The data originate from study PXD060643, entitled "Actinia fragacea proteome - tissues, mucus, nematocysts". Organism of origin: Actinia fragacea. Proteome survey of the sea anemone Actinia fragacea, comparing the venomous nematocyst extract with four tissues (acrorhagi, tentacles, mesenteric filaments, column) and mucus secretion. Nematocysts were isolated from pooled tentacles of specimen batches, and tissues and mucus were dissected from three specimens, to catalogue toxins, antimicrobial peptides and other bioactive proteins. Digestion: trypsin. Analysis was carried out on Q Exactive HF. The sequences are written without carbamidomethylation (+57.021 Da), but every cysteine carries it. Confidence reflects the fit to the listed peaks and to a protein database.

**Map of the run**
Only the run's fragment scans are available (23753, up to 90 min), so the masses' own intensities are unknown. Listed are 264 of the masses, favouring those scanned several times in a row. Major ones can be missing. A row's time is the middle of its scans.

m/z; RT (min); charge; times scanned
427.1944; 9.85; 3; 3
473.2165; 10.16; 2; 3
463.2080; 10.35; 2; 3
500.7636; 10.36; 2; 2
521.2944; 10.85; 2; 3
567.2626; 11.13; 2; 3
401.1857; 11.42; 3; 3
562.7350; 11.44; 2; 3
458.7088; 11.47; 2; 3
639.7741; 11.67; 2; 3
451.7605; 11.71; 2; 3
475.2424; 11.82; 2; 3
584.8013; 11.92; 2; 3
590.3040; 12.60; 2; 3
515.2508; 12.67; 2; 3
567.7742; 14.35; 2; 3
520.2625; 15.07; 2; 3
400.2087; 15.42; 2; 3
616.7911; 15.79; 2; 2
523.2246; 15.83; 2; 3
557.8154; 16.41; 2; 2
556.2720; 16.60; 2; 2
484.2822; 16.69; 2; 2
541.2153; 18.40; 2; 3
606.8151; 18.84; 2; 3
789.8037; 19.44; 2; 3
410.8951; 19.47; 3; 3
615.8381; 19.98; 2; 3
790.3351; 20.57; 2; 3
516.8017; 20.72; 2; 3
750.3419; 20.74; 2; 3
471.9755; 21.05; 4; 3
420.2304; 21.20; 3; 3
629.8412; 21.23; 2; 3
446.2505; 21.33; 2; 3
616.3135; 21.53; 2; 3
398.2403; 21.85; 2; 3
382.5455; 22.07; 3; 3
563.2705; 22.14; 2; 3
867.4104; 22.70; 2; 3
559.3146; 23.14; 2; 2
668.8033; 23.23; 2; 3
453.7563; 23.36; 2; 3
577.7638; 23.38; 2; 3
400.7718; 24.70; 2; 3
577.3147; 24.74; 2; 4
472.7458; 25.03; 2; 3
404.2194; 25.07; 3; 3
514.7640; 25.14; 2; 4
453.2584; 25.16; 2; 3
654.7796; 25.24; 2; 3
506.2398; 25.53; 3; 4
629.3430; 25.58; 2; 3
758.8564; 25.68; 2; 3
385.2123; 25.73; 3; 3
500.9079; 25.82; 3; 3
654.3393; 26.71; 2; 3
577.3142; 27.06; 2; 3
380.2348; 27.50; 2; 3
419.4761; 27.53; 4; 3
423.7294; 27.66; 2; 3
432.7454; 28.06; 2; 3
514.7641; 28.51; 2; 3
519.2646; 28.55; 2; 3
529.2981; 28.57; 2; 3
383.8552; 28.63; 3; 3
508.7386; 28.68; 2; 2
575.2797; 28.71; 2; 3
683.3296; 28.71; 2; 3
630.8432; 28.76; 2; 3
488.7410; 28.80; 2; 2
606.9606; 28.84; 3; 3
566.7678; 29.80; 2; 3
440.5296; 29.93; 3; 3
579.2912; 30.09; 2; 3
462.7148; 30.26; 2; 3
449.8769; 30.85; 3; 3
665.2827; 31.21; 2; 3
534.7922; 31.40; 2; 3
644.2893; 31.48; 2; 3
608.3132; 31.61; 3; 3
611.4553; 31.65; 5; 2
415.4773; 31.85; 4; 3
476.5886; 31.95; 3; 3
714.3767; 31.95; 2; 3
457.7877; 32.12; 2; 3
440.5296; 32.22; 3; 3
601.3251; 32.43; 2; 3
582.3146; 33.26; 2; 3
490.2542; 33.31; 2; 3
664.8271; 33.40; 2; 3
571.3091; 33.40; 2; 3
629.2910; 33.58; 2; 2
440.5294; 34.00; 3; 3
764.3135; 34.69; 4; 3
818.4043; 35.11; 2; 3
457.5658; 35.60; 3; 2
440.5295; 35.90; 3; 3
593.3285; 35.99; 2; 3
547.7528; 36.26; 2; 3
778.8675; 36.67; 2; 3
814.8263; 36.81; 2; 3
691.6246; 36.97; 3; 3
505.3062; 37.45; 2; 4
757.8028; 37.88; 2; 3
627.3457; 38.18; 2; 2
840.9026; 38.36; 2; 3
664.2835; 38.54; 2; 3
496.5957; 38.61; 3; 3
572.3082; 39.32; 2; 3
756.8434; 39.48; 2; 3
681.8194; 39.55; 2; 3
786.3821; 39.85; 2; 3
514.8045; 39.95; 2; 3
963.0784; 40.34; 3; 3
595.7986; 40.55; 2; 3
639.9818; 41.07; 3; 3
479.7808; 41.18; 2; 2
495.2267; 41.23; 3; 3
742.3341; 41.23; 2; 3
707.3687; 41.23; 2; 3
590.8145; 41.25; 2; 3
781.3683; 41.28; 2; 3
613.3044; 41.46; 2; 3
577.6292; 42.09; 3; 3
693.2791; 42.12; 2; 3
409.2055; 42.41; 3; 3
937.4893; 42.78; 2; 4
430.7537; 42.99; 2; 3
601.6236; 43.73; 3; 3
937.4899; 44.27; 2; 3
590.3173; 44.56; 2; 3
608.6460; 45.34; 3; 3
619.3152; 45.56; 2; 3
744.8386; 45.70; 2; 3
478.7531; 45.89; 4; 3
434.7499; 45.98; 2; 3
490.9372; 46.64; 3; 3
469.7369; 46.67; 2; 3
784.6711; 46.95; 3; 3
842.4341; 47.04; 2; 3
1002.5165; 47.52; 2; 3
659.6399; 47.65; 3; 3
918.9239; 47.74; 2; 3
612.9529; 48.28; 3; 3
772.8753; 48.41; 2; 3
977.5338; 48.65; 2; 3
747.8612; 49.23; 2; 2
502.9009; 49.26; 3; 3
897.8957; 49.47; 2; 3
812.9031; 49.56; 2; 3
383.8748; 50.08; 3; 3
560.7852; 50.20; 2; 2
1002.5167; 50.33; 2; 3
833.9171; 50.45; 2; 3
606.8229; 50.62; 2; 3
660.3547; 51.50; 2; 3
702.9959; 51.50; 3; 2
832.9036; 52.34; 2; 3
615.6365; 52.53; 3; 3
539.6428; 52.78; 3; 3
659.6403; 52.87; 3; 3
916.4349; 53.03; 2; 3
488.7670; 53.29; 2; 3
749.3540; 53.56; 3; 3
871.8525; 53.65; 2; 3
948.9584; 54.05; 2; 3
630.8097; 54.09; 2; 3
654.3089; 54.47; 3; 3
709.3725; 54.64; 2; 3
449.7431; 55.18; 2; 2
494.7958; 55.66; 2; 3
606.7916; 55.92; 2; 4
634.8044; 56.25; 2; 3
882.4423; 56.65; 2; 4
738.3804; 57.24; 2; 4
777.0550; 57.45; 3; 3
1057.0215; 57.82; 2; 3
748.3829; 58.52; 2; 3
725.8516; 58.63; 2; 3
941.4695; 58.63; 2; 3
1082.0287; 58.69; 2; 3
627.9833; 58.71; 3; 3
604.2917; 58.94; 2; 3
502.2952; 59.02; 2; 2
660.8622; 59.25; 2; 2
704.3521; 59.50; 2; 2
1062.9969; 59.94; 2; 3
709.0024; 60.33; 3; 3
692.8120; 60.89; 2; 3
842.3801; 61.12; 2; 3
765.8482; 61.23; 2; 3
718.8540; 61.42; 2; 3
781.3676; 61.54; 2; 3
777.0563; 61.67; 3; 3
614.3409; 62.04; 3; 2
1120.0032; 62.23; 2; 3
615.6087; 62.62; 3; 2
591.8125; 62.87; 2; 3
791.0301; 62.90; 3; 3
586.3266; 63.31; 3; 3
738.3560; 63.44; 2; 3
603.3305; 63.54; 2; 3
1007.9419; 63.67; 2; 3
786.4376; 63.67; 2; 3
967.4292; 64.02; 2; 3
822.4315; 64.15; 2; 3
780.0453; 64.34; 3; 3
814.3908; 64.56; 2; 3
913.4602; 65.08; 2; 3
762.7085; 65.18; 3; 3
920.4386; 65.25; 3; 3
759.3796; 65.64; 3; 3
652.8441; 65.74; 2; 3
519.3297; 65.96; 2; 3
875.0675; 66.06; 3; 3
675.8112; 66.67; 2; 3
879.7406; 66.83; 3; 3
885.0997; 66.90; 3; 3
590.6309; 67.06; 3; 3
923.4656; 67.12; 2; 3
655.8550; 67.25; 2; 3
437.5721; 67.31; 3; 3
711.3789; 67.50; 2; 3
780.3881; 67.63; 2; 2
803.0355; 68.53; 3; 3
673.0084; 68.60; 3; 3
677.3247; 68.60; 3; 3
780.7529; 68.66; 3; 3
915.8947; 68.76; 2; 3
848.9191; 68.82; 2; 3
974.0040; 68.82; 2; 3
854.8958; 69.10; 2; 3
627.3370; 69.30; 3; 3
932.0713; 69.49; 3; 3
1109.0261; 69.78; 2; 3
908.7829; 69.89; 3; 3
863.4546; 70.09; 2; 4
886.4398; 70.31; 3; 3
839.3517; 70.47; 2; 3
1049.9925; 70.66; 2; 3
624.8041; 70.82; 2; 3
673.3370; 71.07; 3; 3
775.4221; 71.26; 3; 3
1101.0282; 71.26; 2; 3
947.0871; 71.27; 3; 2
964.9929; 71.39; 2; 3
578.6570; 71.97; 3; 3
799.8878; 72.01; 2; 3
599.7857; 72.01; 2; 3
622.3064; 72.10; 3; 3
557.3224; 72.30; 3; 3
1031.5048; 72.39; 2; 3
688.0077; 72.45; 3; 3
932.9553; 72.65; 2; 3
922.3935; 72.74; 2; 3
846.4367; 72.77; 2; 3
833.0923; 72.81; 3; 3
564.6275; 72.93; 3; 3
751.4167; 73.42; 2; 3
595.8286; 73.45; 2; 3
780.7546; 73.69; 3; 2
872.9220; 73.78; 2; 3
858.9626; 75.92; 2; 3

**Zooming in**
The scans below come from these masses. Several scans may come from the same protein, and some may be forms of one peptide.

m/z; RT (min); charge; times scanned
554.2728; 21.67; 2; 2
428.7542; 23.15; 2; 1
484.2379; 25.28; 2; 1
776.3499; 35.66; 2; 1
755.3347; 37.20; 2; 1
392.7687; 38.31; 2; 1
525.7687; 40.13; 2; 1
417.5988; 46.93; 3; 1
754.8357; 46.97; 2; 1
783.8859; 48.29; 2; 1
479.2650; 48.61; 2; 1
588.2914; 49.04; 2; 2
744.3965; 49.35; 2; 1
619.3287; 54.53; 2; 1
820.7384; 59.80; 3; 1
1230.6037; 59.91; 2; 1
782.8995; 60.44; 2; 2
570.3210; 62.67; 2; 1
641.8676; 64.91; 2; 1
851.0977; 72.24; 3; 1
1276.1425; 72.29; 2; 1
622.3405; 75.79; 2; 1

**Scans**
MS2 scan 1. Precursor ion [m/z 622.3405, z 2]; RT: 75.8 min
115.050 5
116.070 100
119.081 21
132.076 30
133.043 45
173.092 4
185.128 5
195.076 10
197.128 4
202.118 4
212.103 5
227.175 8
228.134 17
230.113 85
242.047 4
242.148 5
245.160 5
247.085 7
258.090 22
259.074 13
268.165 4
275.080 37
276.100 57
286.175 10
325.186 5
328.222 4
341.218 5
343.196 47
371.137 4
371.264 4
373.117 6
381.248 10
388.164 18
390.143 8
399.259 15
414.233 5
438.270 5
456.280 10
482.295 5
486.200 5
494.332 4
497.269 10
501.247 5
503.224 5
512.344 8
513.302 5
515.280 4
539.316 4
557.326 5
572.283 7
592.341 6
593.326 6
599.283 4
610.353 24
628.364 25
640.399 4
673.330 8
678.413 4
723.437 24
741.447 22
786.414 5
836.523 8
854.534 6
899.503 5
Ion assignments: 116.070 is y_1, 230.113 is b_2, 276.100 is y_2, 343.196 is b_3, 133.043 is Imm-C(cam), 275.080 is internal NC, 628.364 is b_6, 610.353 is b_6-H2O, 723.437 is b_7-H2O, 741.447 is b_7, 258.090 is y_2-H2O, 388.164 is internal LNC, 228.134 is internal LN, 399.259 is internal LLTA, 456.280 is b_4, 286.175 is internal LTA, 390.143 is y_3, 227.175 is internal LL, 836.523 is b_8-H2O, 247.085 is internal NC-CO, 373.117 is y_3-NH3, 854.534 is b_8, 501.247 is internal LLNC, 503.224 is y_4, 438.270 is b_4-H2O, 212.103 is b_2-H2O, 242.148 is internal QL, 557.326 is b_5, 486.200 is y_4-NH3, 185.128 is internal AL, 325.186 is b_3-H2O, 341.218 is internal LLN, 599.283 is y_5-NH3, 268.165 is internal LTA-H2O, 202.118 is a_2, 328.222 is internal LLT, 173.092 is internal TA, 539.316 is b_5-H2O
Peptide call: TQLLTALLNCP (prob. 0.99)
Source protein: C3 and PZP-like alpha-2-macroglobulin domain-containing protein 8 (LOC116306501, A0A6P8J4K2, Actinia tenebrosa)

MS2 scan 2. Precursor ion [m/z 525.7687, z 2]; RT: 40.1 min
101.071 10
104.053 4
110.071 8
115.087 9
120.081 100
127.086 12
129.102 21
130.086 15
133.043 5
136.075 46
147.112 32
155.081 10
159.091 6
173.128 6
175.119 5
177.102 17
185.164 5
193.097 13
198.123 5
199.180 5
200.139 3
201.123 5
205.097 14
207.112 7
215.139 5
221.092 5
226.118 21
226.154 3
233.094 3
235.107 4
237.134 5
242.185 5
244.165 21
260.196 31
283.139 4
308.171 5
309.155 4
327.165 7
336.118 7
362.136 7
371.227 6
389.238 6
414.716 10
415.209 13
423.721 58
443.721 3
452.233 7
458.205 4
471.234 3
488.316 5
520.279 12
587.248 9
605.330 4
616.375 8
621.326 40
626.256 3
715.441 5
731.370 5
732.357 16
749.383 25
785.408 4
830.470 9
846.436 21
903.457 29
Ion assignments: 120.081 is Imm-F, 423.721 is y_7++, 621.326 is y_5, 147.112 is y_1, 260.196 is y_2, 903.457 is y_8, 749.383 is y_6, 226.118 is internal PQ, 129.102 is y_1-H2O, 846.436 is y_7, 177.102 is a_2, 732.357 is y_6-NH3, 130.086 is y_1-NH3, 205.097 is b_2, 415.209 is y_7-NH3++, 127.086 is internal GP-CO, 520.279 is y_4, 155.081 is internal GP, 101.071 is Imm-Q, 414.716 is y_7-H2O++, 587.248 is internal PQTME, 452.233 is y_8++, 327.165 is internal PQT, 362.136 is internal TME, 389.238 is y_3, 371.227 is y_3-H2O, 731.370 is y_6-H2O, 198.123 is internal PQ-CO, 242.185 is y_2-H2O, 104.053 is Imm-M, 283.139 is internal GPQ, 458.205 is internal PQTM, 309.155 is internal PQT-H2O, 443.721 is y_8-NH3++, 233.094 is internal TM
Peptide call: FGPQTMELK (prob. 0.99)
Source protein: Death-associated protein kinase 3-like (LOC116288077, A0A6P8H5A6, Actinia tenebrosa)

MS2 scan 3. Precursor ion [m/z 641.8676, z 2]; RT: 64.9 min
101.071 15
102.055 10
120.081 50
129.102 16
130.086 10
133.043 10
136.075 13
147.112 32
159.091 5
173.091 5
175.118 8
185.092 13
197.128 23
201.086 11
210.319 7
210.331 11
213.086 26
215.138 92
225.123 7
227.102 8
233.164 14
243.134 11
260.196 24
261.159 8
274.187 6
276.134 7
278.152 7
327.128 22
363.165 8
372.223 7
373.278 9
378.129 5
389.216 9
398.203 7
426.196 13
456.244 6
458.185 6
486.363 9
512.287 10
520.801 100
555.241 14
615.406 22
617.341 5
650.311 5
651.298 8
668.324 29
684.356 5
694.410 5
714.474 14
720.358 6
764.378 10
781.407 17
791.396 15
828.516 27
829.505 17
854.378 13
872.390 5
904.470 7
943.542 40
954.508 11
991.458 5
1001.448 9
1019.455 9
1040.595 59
Ion assignments: 520.801 is y_9++, 215.138 is a_2, 1040.595 is y_9, 943.542 is y_8, 147.112 is y_1, 668.324 is b_6, 828.516 is y_7, 213.086 is internal PD, 260.196 is y_2, 615.406 is y_5, 327.128 is internal PDN, 129.102 is y_1-H2O, 714.474 is y_6, 555.241 is internal PDNVE, 426.196 is internal PDNV, 185.092 is internal PD-CO, 243.134 is b_2, 512.287 is y_9-NH3++, 102.055 is a_1, 130.086 is y_1-NH3, 486.363 is y_4, 373.278 is y_3, 651.298 is b_6-NH3, 225.123 is b_2-H2O, 456.244 is internal NVEL, 458.185 is internal DNVE, 650.311 is b_6-H2O
Peptide call: ELPDNVELILK (prob. 0.99)
Source protein: Major vault protein (LOC116291279, A0A6P8HEW9, Actinia tenebrosa)

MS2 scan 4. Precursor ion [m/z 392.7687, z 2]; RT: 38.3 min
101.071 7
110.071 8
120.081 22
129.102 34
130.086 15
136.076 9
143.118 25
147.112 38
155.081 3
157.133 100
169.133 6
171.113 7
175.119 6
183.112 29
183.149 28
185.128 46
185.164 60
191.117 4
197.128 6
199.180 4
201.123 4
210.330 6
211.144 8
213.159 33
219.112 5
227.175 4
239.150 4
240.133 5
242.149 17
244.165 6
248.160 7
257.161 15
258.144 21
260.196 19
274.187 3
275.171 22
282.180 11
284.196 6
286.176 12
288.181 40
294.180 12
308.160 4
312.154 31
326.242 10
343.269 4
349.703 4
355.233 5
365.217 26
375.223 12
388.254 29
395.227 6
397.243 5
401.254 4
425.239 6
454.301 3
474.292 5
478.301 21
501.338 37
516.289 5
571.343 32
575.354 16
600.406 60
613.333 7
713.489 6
Ion assignments: 157.133 is a_2, 600.406 is y_5, 185.128 is b_2, 147.112 is y_1, 501.338 is y_4, 129.102 is y_1-H2O, 388.254 is y_3, 275.171 is y_2, 258.144 is y_2-NH3, 257.161 is y_2-H2O, 130.086 is y_1-NH3, 326.242 is internal LVL, 101.071 is Imm-Q, 284.196 is b_3, 713.489 is y_6, 355.233 is internal LLQ, 454.301 is internal VLLQ
Peptide call: ALVLLQK (prob. 0.95)
Source protein: C3 and PZP-like alpha-2-macroglobulin domain-containing protein 8 (LOC116306501, A0A6P8J4K2, Actinia tenebrosa)

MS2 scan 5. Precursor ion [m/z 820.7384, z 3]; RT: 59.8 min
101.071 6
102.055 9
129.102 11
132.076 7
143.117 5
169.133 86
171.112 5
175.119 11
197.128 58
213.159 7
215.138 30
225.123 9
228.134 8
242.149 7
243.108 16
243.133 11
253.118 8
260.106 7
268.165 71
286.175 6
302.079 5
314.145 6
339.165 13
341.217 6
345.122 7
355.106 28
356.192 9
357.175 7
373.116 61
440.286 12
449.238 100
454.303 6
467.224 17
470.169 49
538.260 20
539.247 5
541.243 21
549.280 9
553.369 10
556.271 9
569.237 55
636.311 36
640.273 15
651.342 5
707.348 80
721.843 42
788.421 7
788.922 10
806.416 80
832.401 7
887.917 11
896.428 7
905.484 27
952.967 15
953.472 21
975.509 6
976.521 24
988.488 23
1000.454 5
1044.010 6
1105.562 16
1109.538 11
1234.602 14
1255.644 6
Ion assignments: 806.416 is y_7, 707.348 is y_6, 636.311 is y_5, 215.138 is a_2, 905.484 is y_8, 976.521 is y_9, 988.488 is y_18++, 953.472 is y_17++ 13C, 538.260 is b_5-H2O, 467.224 is b_4-H2O, 1105.562 is y_10, 952.967 is y_17++, 1234.602 is y_11, 339.165 is b_3-H2O, 243.133 is b_2, 175.119 is y_1, 1109.538 is y_20++, 887.917 is y_16-NH3++, 225.123 is b_2-H2O, 102.055 is a_1, 549.280 is y_4, 556.271 is b_5, 356.192 is internal LNQ, 896.428 is y_16++, 357.175 is b_3, 832.401 is y_15++, 314.145 is internal NQA, 1044.010 is y_19-NH3++, 101.071 is Imm-Q, 341.217 is internal AVVA, 651.342 is b_6-H2O, 539.247 is b_5-NH3
Peptide call: ELNQALQDADKEEAVVASCTLR (prob. 0.99)
Source protein: Death-associated protein kinase 3-like (LOC116288077, A0A6P8H5A6, Actinia tenebrosa)

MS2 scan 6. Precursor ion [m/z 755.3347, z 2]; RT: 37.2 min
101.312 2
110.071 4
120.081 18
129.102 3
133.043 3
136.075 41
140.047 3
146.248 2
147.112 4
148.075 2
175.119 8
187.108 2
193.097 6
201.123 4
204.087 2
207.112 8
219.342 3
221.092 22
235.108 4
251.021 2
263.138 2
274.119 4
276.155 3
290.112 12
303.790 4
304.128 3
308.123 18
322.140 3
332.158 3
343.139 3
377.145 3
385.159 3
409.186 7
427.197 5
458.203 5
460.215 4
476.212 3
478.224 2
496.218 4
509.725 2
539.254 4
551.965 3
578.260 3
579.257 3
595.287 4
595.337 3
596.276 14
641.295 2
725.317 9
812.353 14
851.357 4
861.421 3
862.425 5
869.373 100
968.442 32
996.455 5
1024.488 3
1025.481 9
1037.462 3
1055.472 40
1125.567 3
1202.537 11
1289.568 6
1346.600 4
Ion assignments: 869.373 is y_8, 136.075 is Imm-Y, 1055.472 is y_10, 968.442 is y_9, 221.092 is b_2, 120.081 is Imm-F, 308.123 is b_3, 596.276 is y_5, 812.353 is y_7, 290.112 is b_3-H2O, 1202.537 is y_11, 725.317 is y_6, 207.112 is internal SF-CO, 175.119 is y_1, 193.097 is a_2, 1289.568 is y_12, 539.254 is y_4, 235.108 is internal SF, 851.357 is y_8-H2O, 1346.600 is y_13, 579.257 is y_5-NH3, 1037.462 is y_10-H2O, 578.260 is y_5-H2O, 322.140 is internal SFS, 304.128 is internal SFS-H2O, 476.212 is y_9-NH3++, 187.108 is internal SV, 641.295 is b_6
Peptide call: YGSFSVGSEGSNYR (prob. 0.99)
Source protein: Ficolin-1-like (FL1, A0A1D8RAI9, Actinia tenebrosa)

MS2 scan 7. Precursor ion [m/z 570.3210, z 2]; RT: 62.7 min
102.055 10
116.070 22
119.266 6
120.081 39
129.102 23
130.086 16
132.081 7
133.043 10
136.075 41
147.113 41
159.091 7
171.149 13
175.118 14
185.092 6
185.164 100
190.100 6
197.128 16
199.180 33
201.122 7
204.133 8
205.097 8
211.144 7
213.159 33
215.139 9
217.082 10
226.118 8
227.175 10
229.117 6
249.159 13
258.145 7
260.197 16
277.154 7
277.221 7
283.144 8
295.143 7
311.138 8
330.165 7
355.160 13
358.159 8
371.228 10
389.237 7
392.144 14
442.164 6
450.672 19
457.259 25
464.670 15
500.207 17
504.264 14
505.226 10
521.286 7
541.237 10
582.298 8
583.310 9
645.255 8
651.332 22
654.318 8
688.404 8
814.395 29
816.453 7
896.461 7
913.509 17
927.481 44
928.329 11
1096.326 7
Ion assignments: 185.164 is a_2, 927.481 is y_7, 136.075 is Imm-Y, 147.113 is y_1, 120.081 is Imm-F, 213.159 is b_2, 199.180 is internal IL-CO, 814.395 is y_6, 129.102 is y_1-H2O, 651.332 is y_5, 260.197 is y_2, 130.086 is y_1-NH3, 504.264 is y_4, 392.144 is internal FDE, 249.159 is internal LY-CO, 505.226 is internal FDEI, 227.175 is internal IL, 371.228 is y_3-H2O, 102.055 is Imm-E, 283.144 is internal YF-CO, 358.159 is internal DEI, 311.138 is internal YF, 277.154 is internal LY, 389.237 is y_3
Peptide call: VILYFDEIK (prob. 0.99)
Source protein: C3 and PZP-like alpha-2-macroglobulin domain-containing protein 8 (LOC116306501, A0A6P8J4K2, Actinia tenebrosa)

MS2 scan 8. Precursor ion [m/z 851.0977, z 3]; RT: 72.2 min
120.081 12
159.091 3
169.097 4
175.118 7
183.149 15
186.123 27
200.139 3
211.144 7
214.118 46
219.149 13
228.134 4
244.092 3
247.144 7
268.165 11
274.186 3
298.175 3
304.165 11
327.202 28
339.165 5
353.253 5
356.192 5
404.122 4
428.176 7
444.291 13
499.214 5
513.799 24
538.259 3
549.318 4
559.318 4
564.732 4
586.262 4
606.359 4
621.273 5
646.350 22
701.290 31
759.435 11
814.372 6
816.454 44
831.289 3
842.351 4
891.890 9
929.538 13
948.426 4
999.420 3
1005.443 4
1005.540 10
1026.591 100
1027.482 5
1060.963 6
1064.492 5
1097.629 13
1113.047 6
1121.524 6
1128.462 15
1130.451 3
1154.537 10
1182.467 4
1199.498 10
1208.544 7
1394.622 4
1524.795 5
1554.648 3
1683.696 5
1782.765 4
Ion assignments: 1026.591 is y_10, 214.118 is b_2, 816.454 is y_8, 701.290 is internal PSLCQD, 327.202 is b_3, 186.123 is a_2, 513.799 is y_10++, 646.350 is y_6, 183.149 is internal LP-CO, 929.538 is y_9, 1097.629 is y_11, 444.291 is y_4, 268.165 is internal PLG, 759.435 is y_7, 211.144 is internal LP, 428.176 is internal QDPS, 175.118 is y_1, 1113.047 is y_21++, 499.214 is internal PSNEA, 1027.482 is b_9, 1524.795 is y_15, 549.318 is y_11++, 169.097 is internal AP, 606.359 is b_6-H2O, 586.262 is internal PSLCQ, 404.122 is internal CQD, 559.318 is y_5, 298.175 is internal LPS, 244.092 is internal QD, 274.186 is y_2
Peptide call: NVLPSLCQDPSNEAPLGISDAVVR (prob. 0.99)
Source protein: C3 and PZP-like alpha-2-macroglobulin domain-containing protein 8 (LOC116306501, A0A6P8J4K2, Actinia tenebrosa)

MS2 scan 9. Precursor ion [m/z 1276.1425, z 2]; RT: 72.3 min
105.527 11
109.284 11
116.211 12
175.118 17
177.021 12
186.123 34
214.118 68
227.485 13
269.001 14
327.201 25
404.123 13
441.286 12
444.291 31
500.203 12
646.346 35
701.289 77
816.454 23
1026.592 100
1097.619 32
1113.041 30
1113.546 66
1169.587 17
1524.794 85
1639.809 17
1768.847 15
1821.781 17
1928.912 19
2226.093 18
Same neutral mass as scan 8, at another charge and at about the same time. Recurring here: that scan's y_1, y_4, y_6, y_8, y_10, y_11, y_15 and y_21++.
Ion assignments: 1026.592 is y_10, 1524.794 is y_15, 701.289 is internal PSLCQD, 214.118 is b_2, 1113.546 is y_21++ 13C, 646.346 is y_6, 186.123 is a_2, 1097.619 is y_11, 444.291 is y_4, 1113.041 is y_21++, 327.201 is b_3, 816.454 is y_8, 1639.809 is y_16, 175.118 is y_1, 1169.587 is y_22++, 404.123 is internal CQD
Peptide call: NVLPSLCQDPSNEAPLGISDAVVR (prob. 0.90)
Source protein: C3 and PZP-like alpha-2-macroglobulin domain-containing protein 8 (LOC116306501, A0A6P8J4K2, Actinia tenebrosa)

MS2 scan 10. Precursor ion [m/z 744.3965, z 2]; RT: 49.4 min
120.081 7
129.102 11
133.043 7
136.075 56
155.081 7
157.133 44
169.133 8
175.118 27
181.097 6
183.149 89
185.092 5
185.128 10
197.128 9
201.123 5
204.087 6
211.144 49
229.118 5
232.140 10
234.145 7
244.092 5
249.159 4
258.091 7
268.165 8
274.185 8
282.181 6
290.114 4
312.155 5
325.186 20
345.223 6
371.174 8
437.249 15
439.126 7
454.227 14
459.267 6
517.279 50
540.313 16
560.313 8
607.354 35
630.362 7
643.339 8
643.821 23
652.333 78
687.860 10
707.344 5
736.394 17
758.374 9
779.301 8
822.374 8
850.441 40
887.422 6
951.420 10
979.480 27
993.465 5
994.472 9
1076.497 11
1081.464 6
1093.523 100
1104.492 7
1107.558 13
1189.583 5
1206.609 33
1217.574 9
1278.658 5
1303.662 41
Ion assignments: 1093.523 is y_9, 183.149 is internal IP-CO, 652.333 is y_11++, 136.075 is Imm-Y, 211.144 is internal IP, 157.133 is a_2, 1303.662 is y_11, 850.441 is y_7, 607.354 is y_5, 1206.609 is y_10, 175.118 is y_1, 979.480 is y_8, 643.821 is y_11-NH3++, 325.186 is internal PLN, 736.394 is y_6, 437.249 is y_3, 454.227 is internal PLNE, 1076.497 is y_9-NH3, 185.128 is b_2, 274.185 is y_2, 282.181 is b_3, 244.092 is internal NE, 1189.583 is y_10-NH3
Peptide call: AIPLNENEGLYVR (prob. 0.99)
Source protein: Major vault protein (LOC116291279, A0A6P8HEW9, Actinia tenebrosa)
Probable second peptide in the scan: GSYCDPVLGTTEEDM[+15.9949]TNLGR/3 at m/z 744.32, with 232.140 is y_2, 345.223 is y_3, 459.267 is y_4, 560.313 is y_5, 707.344 is y_6, 779.301 is b_7, 822.374 is y_7, 951.420 is y_8

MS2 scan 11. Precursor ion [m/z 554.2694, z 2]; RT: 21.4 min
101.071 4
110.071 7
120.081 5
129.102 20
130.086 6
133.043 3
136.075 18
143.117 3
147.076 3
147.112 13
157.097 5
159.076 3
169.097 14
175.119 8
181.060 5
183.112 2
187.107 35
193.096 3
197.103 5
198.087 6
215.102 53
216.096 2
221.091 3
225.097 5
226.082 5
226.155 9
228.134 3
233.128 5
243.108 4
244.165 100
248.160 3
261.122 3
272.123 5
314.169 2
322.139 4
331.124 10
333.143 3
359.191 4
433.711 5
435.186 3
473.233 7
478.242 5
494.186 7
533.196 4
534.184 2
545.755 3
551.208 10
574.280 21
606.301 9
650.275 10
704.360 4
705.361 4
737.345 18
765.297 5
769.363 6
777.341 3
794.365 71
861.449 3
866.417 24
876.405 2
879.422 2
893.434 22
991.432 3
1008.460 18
Ion assignments: 244.165 is y_2, 794.365 is y_7, 215.102 is b_2, 187.107 is a_2, 893.434 is y_8, 574.280 is y_5, 129.102 is y_1-H2O, 1008.460 is y_9, 136.075 is Imm-Y, 737.345 is y_6, 147.112 is y_1, 331.124 is internal TND, 226.155 is y_2-H2O, 473.233 is y_4, 494.186 is internal YTND, 198.087 is internal TN-H2O, 130.086 is y_1-NH3, 157.097 is internal VG, 272.123 is internal DVG, 359.191 is y_3, 322.139 is internal GYT, 991.432 is y_9-NH3, 545.755 is parent-NH3++, 193.096 is internal GY-CO, 221.091 is internal GY, 435.186 is internal DVGY, 777.341 is y_7-NH3, 314.169 is b_3, 216.096 is internal TN, 876.405 is y_8-NH3
Peptide call: VDVGYTNDPK (prob. 0.99)
Source protein: C3 and PZP-like alpha-2-macroglobulin domain-containing protein 8 (LOC116306501, A0A6P8J4K2, Actinia tenebrosa)

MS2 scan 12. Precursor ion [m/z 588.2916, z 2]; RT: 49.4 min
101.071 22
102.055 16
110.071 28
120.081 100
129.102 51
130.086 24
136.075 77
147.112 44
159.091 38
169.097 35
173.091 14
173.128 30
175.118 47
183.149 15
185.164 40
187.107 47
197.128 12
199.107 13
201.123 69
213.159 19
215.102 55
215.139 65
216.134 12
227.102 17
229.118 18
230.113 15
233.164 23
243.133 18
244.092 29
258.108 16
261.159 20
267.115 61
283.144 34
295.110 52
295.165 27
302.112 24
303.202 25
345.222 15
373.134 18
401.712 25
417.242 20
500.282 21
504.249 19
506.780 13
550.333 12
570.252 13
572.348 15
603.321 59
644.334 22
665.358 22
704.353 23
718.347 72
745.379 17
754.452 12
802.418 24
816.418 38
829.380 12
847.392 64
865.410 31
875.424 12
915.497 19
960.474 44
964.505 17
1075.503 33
Ion assignments: 718.347 is y_6, 847.392 is y_7, 603.321 is y_5, 215.102 is b_2, 129.102 is y_1-H2O, 187.107 is a_2, 147.112 is y_1, 960.474 is y_8, 159.091 is Imm-W, 1075.503 is y_9, 303.202 is y_3, 130.086 is y_1-NH3, 417.242 is y_4, 102.055 is Imm-E, 829.380 is y_7-H2O
Peptide call: VDLEDWNGVK as its M+1 isotope (prob. 0.99)
Source protein: Ficolin-1-like (FL1, A0A1D8RAI9, Actinia tenebrosa)

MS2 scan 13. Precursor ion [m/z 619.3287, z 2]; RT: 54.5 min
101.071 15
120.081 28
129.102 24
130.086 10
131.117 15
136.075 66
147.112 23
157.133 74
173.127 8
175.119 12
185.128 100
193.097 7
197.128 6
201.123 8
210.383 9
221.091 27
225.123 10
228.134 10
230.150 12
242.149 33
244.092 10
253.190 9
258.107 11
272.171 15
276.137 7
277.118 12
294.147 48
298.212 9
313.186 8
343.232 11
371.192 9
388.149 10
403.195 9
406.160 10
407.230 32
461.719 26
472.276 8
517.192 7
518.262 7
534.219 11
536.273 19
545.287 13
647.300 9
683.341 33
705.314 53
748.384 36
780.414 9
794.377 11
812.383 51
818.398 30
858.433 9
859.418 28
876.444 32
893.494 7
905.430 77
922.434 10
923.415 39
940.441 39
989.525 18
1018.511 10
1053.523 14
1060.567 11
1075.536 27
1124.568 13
Ion assignments: 185.128 is b_2, 157.133 is a_2, 812.383 is y_6, 294.147 is y_2, 923.415 is y_7-NH3, 940.441 is y_7, 748.384 is y_6-CH4SO, 242.149 is internal IQ, 683.341 is y_5, 876.444 is y_7-CH4SO, 407.230 is y_3, 120.081 is Imm-F, 461.719 is y_7-H2O++, 129.102 is y_1-H2O, 147.112 is y_1, 536.273 is y_4, 989.525 is y_8-CH4SO, 101.071 is Imm-Q, 1053.523 is y_8, 1124.568 is y_9, 277.118 is y_2-NH3, 230.150 is y_2-CH4SO, 258.107 is internal QE, 1060.567 is y_9-CH4SO, 534.219 is internal QEFE, 343.232 is y_3-CH4SO, 794.377 is y_6-H2O, 130.086 is y_1-NH3, 922.434 is y_7-H2O, 388.149 is internal EFE-H2O, 406.160 is internal EFE, 371.192 is internal IQE, 298.212 is b_3, 313.186 is internal AIQ, 472.276 is y_4-CH4SO, 518.262 is y_4-H2O, 276.137 is y_2-H2O
Peptide call: LAIQEFEIM[+15.9949]K (prob. 0.99)
Source protein: Death-associated protein kinase 3-like (LOC116288077, A0A6P8H5A6, Actinia tenebrosa)

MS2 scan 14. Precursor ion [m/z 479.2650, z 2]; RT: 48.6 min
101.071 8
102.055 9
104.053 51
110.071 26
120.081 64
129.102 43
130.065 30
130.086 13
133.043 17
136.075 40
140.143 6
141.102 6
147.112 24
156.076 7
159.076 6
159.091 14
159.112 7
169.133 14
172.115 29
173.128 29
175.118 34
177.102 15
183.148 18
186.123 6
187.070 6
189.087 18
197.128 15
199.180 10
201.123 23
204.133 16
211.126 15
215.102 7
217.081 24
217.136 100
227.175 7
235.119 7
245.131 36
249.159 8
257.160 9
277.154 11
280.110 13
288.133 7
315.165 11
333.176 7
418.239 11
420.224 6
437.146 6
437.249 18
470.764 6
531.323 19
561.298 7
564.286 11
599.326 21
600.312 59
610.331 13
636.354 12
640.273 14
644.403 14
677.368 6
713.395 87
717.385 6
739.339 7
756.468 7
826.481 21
Ion assignments: 217.136 is a_2, 713.395 is y_5, 600.312 is y_4, 104.053 is Imm-M, 136.075 is Imm-Y, 245.131 is b_2, 175.118 is y_1, 826.481 is y_6, 437.249 is y_3, 257.160 is y_2-NH3, 420.224 is y_3-NH3
Peptide call: MLIYYVR (prob. 0.99)
Source protein: C3 and PZP-like alpha-2-macroglobulin domain-containing protein 8 (LOC116306501, A0A6P8J4K2, Actinia tenebrosa)
Probable second peptide in the scan: KLNWGPVCFEGK/3 at m/z 478.91, with 147.112 is y_1, 204.133 is y_2, 333.176 is y_3, 599.326 is b_5, 640.273 is y_5, 739.339 is y_6

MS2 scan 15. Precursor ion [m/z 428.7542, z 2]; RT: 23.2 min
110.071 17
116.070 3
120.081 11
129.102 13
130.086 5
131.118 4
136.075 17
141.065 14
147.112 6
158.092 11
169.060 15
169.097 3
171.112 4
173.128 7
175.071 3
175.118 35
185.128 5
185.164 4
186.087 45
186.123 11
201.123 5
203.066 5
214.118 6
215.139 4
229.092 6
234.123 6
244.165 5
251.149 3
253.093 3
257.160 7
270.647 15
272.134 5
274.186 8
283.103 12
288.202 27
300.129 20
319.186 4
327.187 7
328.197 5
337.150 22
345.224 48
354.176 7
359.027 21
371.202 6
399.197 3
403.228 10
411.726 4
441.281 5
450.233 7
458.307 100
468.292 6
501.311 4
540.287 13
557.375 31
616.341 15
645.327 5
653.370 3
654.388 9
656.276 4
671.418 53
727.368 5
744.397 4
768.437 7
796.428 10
Ion assignments: 458.307 is y_4, 671.418 is y_6, 345.224 is y_3, 186.087 is b_2, 175.118 is y_1, 557.375 is y_5, 300.129 is b_3, 169.060 is b_2-NH3, 283.103 is b_3-NH3, 158.092 is a_2, 186.123 is internal NV-CO, 654.388 is y_6-NH3, 274.186 is y_2, 768.437 is y_7-NH3, 257.160 is y_2-NH3, 229.092 is internal NN, 214.118 is internal NV, 371.202 is a_4, 272.134 is a_3, 185.128 is internal LA, 441.281 is y_4-NH3, 328.197 is y_3-NH3, 171.112 is internal AV, 399.197 is b_4
Peptide call: ANNVLAVR (prob. 0.99)
Source protein: C3 and PZP-like alpha-2-macroglobulin domain-containing protein 8 (LOC116306501, A0A6P8J4K2, Actinia tenebrosa)

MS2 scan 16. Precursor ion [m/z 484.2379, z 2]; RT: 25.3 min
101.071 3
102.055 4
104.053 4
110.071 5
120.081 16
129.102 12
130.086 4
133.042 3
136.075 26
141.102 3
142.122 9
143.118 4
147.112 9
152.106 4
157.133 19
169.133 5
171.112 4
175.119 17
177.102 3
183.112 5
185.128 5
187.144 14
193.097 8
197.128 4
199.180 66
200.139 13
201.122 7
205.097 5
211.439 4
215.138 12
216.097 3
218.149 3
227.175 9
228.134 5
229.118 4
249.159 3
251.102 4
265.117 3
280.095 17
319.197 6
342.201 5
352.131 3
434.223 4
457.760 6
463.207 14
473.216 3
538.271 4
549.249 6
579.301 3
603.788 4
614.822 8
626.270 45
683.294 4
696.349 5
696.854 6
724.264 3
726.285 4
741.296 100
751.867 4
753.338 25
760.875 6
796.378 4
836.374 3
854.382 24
Ion assignments: 741.296 is y_6, 199.180 is a_2, 626.270 is y_5, 136.075 is Imm-Y, 854.382 is y_7, 175.119 is y_1, 463.207 is y_4, 227.175 is b_2, 201.122 is internal ID-CO, 342.201 is b_3, 229.118 is internal ID, 133.042 is Imm-C(cam), 836.374 is y_7-H2O, 724.264 is y_6-NH3
Peptide call: LIDYGCAR (prob. 0.99)
Source protein: Death-associated protein kinase 3-like (LOC116288077, A0A6P8H5A6, Actinia tenebrosa)

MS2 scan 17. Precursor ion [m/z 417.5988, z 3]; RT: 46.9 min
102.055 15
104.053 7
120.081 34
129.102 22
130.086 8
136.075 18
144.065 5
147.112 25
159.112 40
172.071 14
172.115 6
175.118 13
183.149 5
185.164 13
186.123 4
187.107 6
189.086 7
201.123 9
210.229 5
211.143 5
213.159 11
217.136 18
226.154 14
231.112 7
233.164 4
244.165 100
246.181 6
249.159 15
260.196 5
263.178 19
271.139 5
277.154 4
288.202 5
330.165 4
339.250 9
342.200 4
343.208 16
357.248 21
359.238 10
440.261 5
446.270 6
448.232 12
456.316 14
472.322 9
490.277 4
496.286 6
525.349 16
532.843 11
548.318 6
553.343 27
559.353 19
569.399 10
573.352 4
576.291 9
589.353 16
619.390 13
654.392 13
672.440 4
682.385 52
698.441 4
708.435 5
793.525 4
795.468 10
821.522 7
Ion assignments: 244.165 is y_2, 682.385 is b_6, 159.112 is a_2, 553.343 is b_5, 147.112 is y_1, 129.102 is y_1-H2O, 357.248 is y_3, 343.208 is b_3, 525.349 is a_5, 102.055 is Imm-E, 226.154 is y_2-H2O, 456.316 is y_4, 185.164 is internal IV-CO, 654.392 is a_6, 213.159 is internal IV, 532.843 is y_9++, 795.468 is b_7, 569.399 is y_5, 130.086 is y_1-NH3, 187.107 is b_2, 496.286 is internal RPIE, 183.149 is internal PI-CO, 211.143 is internal PI, 440.261 is b_4, 698.441 is y_6, 342.200 is internal EIV
Peptide call: SVRPIEIVLPK (prob. 0.99)
Source protein: C3 and PZP-like alpha-2-macroglobulin domain-containing protein 8 (LOC116306501, A0A6P8J4K2, Actinia tenebrosa)

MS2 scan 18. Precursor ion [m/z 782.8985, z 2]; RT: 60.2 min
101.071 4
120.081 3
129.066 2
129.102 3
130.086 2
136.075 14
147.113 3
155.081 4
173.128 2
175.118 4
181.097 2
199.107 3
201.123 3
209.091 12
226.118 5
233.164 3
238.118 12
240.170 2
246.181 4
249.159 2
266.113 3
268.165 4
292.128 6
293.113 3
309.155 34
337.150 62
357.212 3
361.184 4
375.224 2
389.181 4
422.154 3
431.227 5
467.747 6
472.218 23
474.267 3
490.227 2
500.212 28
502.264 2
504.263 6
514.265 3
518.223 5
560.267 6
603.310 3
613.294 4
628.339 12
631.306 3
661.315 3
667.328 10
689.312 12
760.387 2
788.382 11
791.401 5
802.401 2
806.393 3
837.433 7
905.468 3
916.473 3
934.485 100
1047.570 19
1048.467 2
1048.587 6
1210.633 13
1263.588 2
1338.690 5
Ion assignments: 934.485 is y_8, 337.150 is b_4-H2O, 500.212 is b_5-H2O, 1047.570 is y_9, 136.075 is Imm-Y, 1210.633 is y_10, 689.312 is internal PGIYEE, 209.091 is b_2-H2O, 667.328 is y_5, 837.433 is y_7, 292.128 is internal GAY, 504.263 is y_4, 560.267 is internal PGIYE, 467.747 is y_8++, 431.227 is internal YLPG, 1338.690 is y_12, 226.118 is internal PGA, 518.223 is b_5, 246.181 is y_2, 101.071 is internal GA-CO, 268.165 is internal LPG, 155.081 is internal PG, 613.294 is b_6-H2O, 389.181 is internal PGAY, 631.306 is b_6, 266.113 is b_3-H2O, 603.310 is a_6, 129.102 is y_1-H2O, 199.107 is a_2, 916.473 is y_8-H2O, 422.154 is internal YEE, 293.113 is internal YE, 147.113 is y_1, 357.212 is y_3-H2O, 502.264 is internal PGAYL, 490.227 is a_5, 129.066 is internal GA, 375.224 is y_3, 130.086 is y_1-NH3
Peptide call: EPGAYLPGIYEEVK (prob. 0.99)
Source protein: Major vault protein (LOC116291279, A0A6P8HEW9, Actinia tenebrosa)

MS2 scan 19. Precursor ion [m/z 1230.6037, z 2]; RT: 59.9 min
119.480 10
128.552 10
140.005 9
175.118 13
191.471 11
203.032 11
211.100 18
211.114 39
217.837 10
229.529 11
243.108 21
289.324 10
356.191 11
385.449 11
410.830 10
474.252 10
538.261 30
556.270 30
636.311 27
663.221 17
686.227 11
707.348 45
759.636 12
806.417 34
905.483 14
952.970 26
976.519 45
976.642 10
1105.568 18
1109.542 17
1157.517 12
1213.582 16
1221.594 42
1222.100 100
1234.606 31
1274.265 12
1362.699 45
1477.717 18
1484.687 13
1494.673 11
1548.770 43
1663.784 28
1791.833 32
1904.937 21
The same neutral mass as scan 5, at another charge and at about the same time. Recurring here: that scan's y_6, y_7, y_8, y_9, y_10, y_11, y_17++ and y_20++.
Ion assignments: 1222.100 is parent-NH3++, 976.519 is y_9, 707.348 is y_6, 1362.699 is y_12, 1548.770 is y_14, 1221.594 is parent-H2O++, 806.417 is y_7, 1791.833 is y_16, 1234.606 is y_11, 538.261 is b_5-H2O, 556.270 is b_5, 1663.784 is y_15, 636.311 is y_5, 952.970 is y_17++, 1904.937 is y_17, 243.108 is internal NQ, 1105.568 is y_10, 1477.717 is y_13, 1109.542 is y_20++, 905.483 is y_8, 175.118 is y_1, 1484.687 is b_13, 356.191 is internal LNQ
Peptide call: ELNQALQDADKEEAVVASCTLR (prob. 0.99)
Source protein: Death-associated protein kinase 3-like (LOC116288077, A0A6P8H5A6, Actinia tenebrosa)

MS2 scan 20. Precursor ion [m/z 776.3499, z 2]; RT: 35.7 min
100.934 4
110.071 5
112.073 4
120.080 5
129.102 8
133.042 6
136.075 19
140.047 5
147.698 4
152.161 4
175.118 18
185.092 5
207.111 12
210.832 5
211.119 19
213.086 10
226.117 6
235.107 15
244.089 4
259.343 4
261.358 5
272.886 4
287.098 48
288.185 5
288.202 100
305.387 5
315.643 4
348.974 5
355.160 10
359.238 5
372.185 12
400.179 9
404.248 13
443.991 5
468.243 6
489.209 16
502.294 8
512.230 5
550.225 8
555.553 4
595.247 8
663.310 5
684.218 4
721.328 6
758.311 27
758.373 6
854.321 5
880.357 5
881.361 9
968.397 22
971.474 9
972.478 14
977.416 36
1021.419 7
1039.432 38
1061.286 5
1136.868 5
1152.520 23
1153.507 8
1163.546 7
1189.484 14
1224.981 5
Ion assignments: 287.098 is b_3, 1039.432 is y_10, 1152.520 is y_11, 968.397 is y_9, 404.248 is y_4, 372.185 is a_4, 881.361 is y_8, 400.179 is b_4, 129.102 is y_1-H2O, 1021.419 is y_10-H2O, 721.328 is y_7, 133.042 is Imm-C(cam)
Peptide call: DGNILASCSDDGTVK (prob. 0.99)
Source protein: Probable cytosolic iron-sulfur protein assembly protein CIAO1 homolog (LOC116298267, A0A6P8IB15, Actinia tenebrosa)

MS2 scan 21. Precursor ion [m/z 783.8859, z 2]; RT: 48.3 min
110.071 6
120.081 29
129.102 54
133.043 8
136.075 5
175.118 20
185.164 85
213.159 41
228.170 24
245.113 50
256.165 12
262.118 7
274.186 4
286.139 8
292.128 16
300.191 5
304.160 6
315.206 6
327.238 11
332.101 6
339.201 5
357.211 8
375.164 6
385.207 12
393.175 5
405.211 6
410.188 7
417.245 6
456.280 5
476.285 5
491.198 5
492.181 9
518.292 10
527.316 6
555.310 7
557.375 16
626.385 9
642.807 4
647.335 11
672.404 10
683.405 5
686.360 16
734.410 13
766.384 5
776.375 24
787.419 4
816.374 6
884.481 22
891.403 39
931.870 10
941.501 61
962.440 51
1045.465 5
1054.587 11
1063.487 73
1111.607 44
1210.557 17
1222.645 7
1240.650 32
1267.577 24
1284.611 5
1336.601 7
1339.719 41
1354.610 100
Ion assignments: 1354.610 is y_12, 185.164 is a_2, 1063.487 is y_9, 962.440 is y_8, 213.159 is b_2, 891.403 is y_7, 120.081 is Imm-F, 776.375 is y_6, 1267.577 is y_11, 175.118 is y_1, 1210.557 is y_10, 292.128 is internal SGF, 647.335 is y_5, 518.292 is y_4, 357.211 is b_4, 1336.601 is y_12-H2O, 417.245 is y_3, 304.160 is y_2, 393.175 is internal SGFT, 339.201 is b_4-H2O, 300.191 is b_3
Peptide call: LVSGFTADEETLER (prob. 0.99)
Source protein: C3 and PZP-like alpha-2-macroglobulin domain-containing protein 8 (LOC116306501, A0A6P8J4K2, Actinia tenebrosa)
Probable second peptide in the scan: VKVEGLGPDDVAIVR/2 at m/z 783.95, with 228.170 is b_2, 274.186 is y_2, 327.238 is b_3, 456.280 is b_4, 557.375 is y_5, 626.385 is b_6, 672.404 is y_6, 683.405 is b_7, 884.481 is y_8, 941.501 is y_9, 1054.587 is y_10, 1111.607 is y_11, 1240.650 is y_12, 1339.719 is y_13

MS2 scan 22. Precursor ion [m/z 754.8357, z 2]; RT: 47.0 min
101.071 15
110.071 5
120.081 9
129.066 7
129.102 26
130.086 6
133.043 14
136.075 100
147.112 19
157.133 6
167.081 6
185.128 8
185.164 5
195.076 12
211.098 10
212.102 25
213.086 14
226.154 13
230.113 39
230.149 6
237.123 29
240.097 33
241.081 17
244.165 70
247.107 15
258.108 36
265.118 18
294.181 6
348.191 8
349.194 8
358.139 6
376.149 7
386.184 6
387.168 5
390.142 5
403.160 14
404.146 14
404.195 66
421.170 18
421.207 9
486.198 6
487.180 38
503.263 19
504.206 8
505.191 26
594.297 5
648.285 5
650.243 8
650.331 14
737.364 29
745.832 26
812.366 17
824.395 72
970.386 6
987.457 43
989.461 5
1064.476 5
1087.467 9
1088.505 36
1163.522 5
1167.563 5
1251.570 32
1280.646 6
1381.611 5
Ion assignments: 136.075 is Imm-Y, 824.395 is y_7, 244.165 is y_2, 404.195 is y_3, 987.457 is y_8, 230.113 is a_2, 1088.505 is y_9, 258.108 is b_2, 240.097 is b_2-H2O, 1251.570 is y_10, 237.123 is internal YT-CO, 737.364 is y_6, 505.191 is b_4-NH3, 129.102 is y_1-H2O, 745.832 is parent-H2O++, 147.112 is y_1, 503.263 is y_4, 265.118 is internal YT, 421.170 is b_3, 241.081 is b_2-NH3, 101.071 is a_1, 247.107 is internal YT-H2O, 650.331 is y_5, 404.146 is b_3-NH3, 403.160 is b_3-H2O, 133.043 is Imm-C(cam), 226.154 is y_2-H2O, 120.081 is Imm-F, 1087.467 is b_9-H2O, 421.207 is internal SSFV, 504.206 is b_4-H2O, 130.086 is y_1-NH3, 386.184 is y_3-H2O, 387.168 is y_3-NH3
Peptide call: QEYTYSSFVCPK (prob. 0.90)
Source protein: C3 and PZP-like alpha-2-macroglobulin domain-containing protein 8 (LOC116306501, A0A6P8J4K2, Actinia tenebrosa)

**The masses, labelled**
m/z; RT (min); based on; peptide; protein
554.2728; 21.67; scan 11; VDVGYTNDPK; C3 and PZP-like alpha-2-macroglobulin domain-containing protein 8 (A0A6P8J4K2)
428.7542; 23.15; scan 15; ANNVLAVR; C3 and PZP-like alpha-2-macroglobulin domain-containing protein 8 (A0A6P8J4K2)
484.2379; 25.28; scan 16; LIDYGCAR; Death-associated protein kinase 3-like (A0A6P8H5A6)
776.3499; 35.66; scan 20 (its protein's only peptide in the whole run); DGNILASCSDDGTVK; Probable cytosolic iron-sulfur protein assembly protein CIAO1 homolog (A0A6P8IB15) (rests on one peptide)
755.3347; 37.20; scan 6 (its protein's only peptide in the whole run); YGSFSVGSEGSNYR; FL1 (rests on one peptide)
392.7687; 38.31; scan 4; ALVLLQK; C3 and PZP-like alpha-2-macroglobulin domain-containing protein 8 (A0A6P8J4K2)
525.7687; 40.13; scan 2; FGPQTMELK; Death-associated protein kinase 3-like (A0A6P8H5A6)
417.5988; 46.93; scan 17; SVRPIEIVLPK; C3 and PZP-like alpha-2-macroglobulin domain-containing protein 8 (A0A6P8J4K2)
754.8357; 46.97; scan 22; QEYTYSSFVCPK; C3 and PZP-like alpha-2-macroglobulin domain-containing protein 8 (A0A6P8J4K2)
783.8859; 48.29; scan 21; LVSGFTADEETLER; C3 and PZP-like alpha-2-macroglobulin domain-containing protein 8 (A0A6P8J4K2)
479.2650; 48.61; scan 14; MLIYYVR; C3 and PZP-like alpha-2-macroglobulin domain-containing protein 8 (A0A6P8J4K2)
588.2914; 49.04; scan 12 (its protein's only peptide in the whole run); VDLEDWNGVK as its M+1 isotope; FL1 (rests on one peptide)
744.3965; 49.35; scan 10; AIPLNENEGLYVR; Major vault protein (A0A6P8HEW9)
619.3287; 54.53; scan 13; LAIQEFEIM[+15.9949]K; Death-associated protein kinase 3-like (A0A6P8H5A6)
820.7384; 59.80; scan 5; ELNQALQDADKEEAVVASCTLR; Death-associated protein kinase 3-like (A0A6P8H5A6)
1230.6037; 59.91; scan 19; ELNQALQDADKEEAVVASCTLR; Death-associated protein kinase 3-like (A0A6P8H5A6)
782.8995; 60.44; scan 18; EPGAYLPGIYEEVK; Major vault protein (A0A6P8HEW9)
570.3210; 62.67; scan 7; VILYFDEIK; C3 and PZP-like alpha-2-macroglobulin domain-containing protein 8 (A0A6P8J4K2)
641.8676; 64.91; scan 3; ELPDNVELILK; Major vault protein (A0A6P8HEW9)
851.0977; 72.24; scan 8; NVLPSLCQDPSNEAPLGISDAVVR; C3 and PZP-like alpha-2-macroglobulin domain-containing protein 8 (A0A6P8J4K2)
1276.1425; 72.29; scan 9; NVLPSLCQDPSNEAPLGISDAVVR; C3 and PZP-like alpha-2-macroglobulin domain-containing protein 8 (A0A6P8J4K2)
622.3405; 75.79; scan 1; TQLLTALLNCP; C3 and PZP-like alpha-2-macroglobulin domain-containing protein 8 (A0A6P8J4K2)

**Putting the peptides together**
- Scans 1, 4, 7, 8, 9, 11, 14, 15, 17, 21 and 22: 10 peptides of C3 and PZP-like alpha-2-macroglobulin domain-containing protein 8 (LOC116306501, A0A6P8J4K2, Actinia tenebrosa). These scans cover residues 612-618, 966-989, 1000-1011, 1358-1367, 1477-1490, 1509-1517, 1602-1609, 1637-1647, 1660-1666 and 1693-1703 of its 1703 residues.
- Scans 2, 5, 13, 16 and 19: 4 peptides of Death-associated protein kinase 3-like (LOC116288077, A0A6P8H5A6, Actinia tenebrosa). These scans cover residues 9-17, 65-74, 160-167 and 297-318 of its 333 residues.
- Scans 3, 10 and 18: 3 peptides of Major vault protein (LOC116291279, A0A6P8HEW9, Actinia tenebrosa). These scans cover residues 199-212, 378-390 and 418-428 of its 850 residues.
- Scans 6 and 12: 2 peptides of Ficolin-1-like (FL1, A0A1D8RAI9, Actinia tenebrosa). These scans cover residues 400-409 and 414-427 of its 519 residues.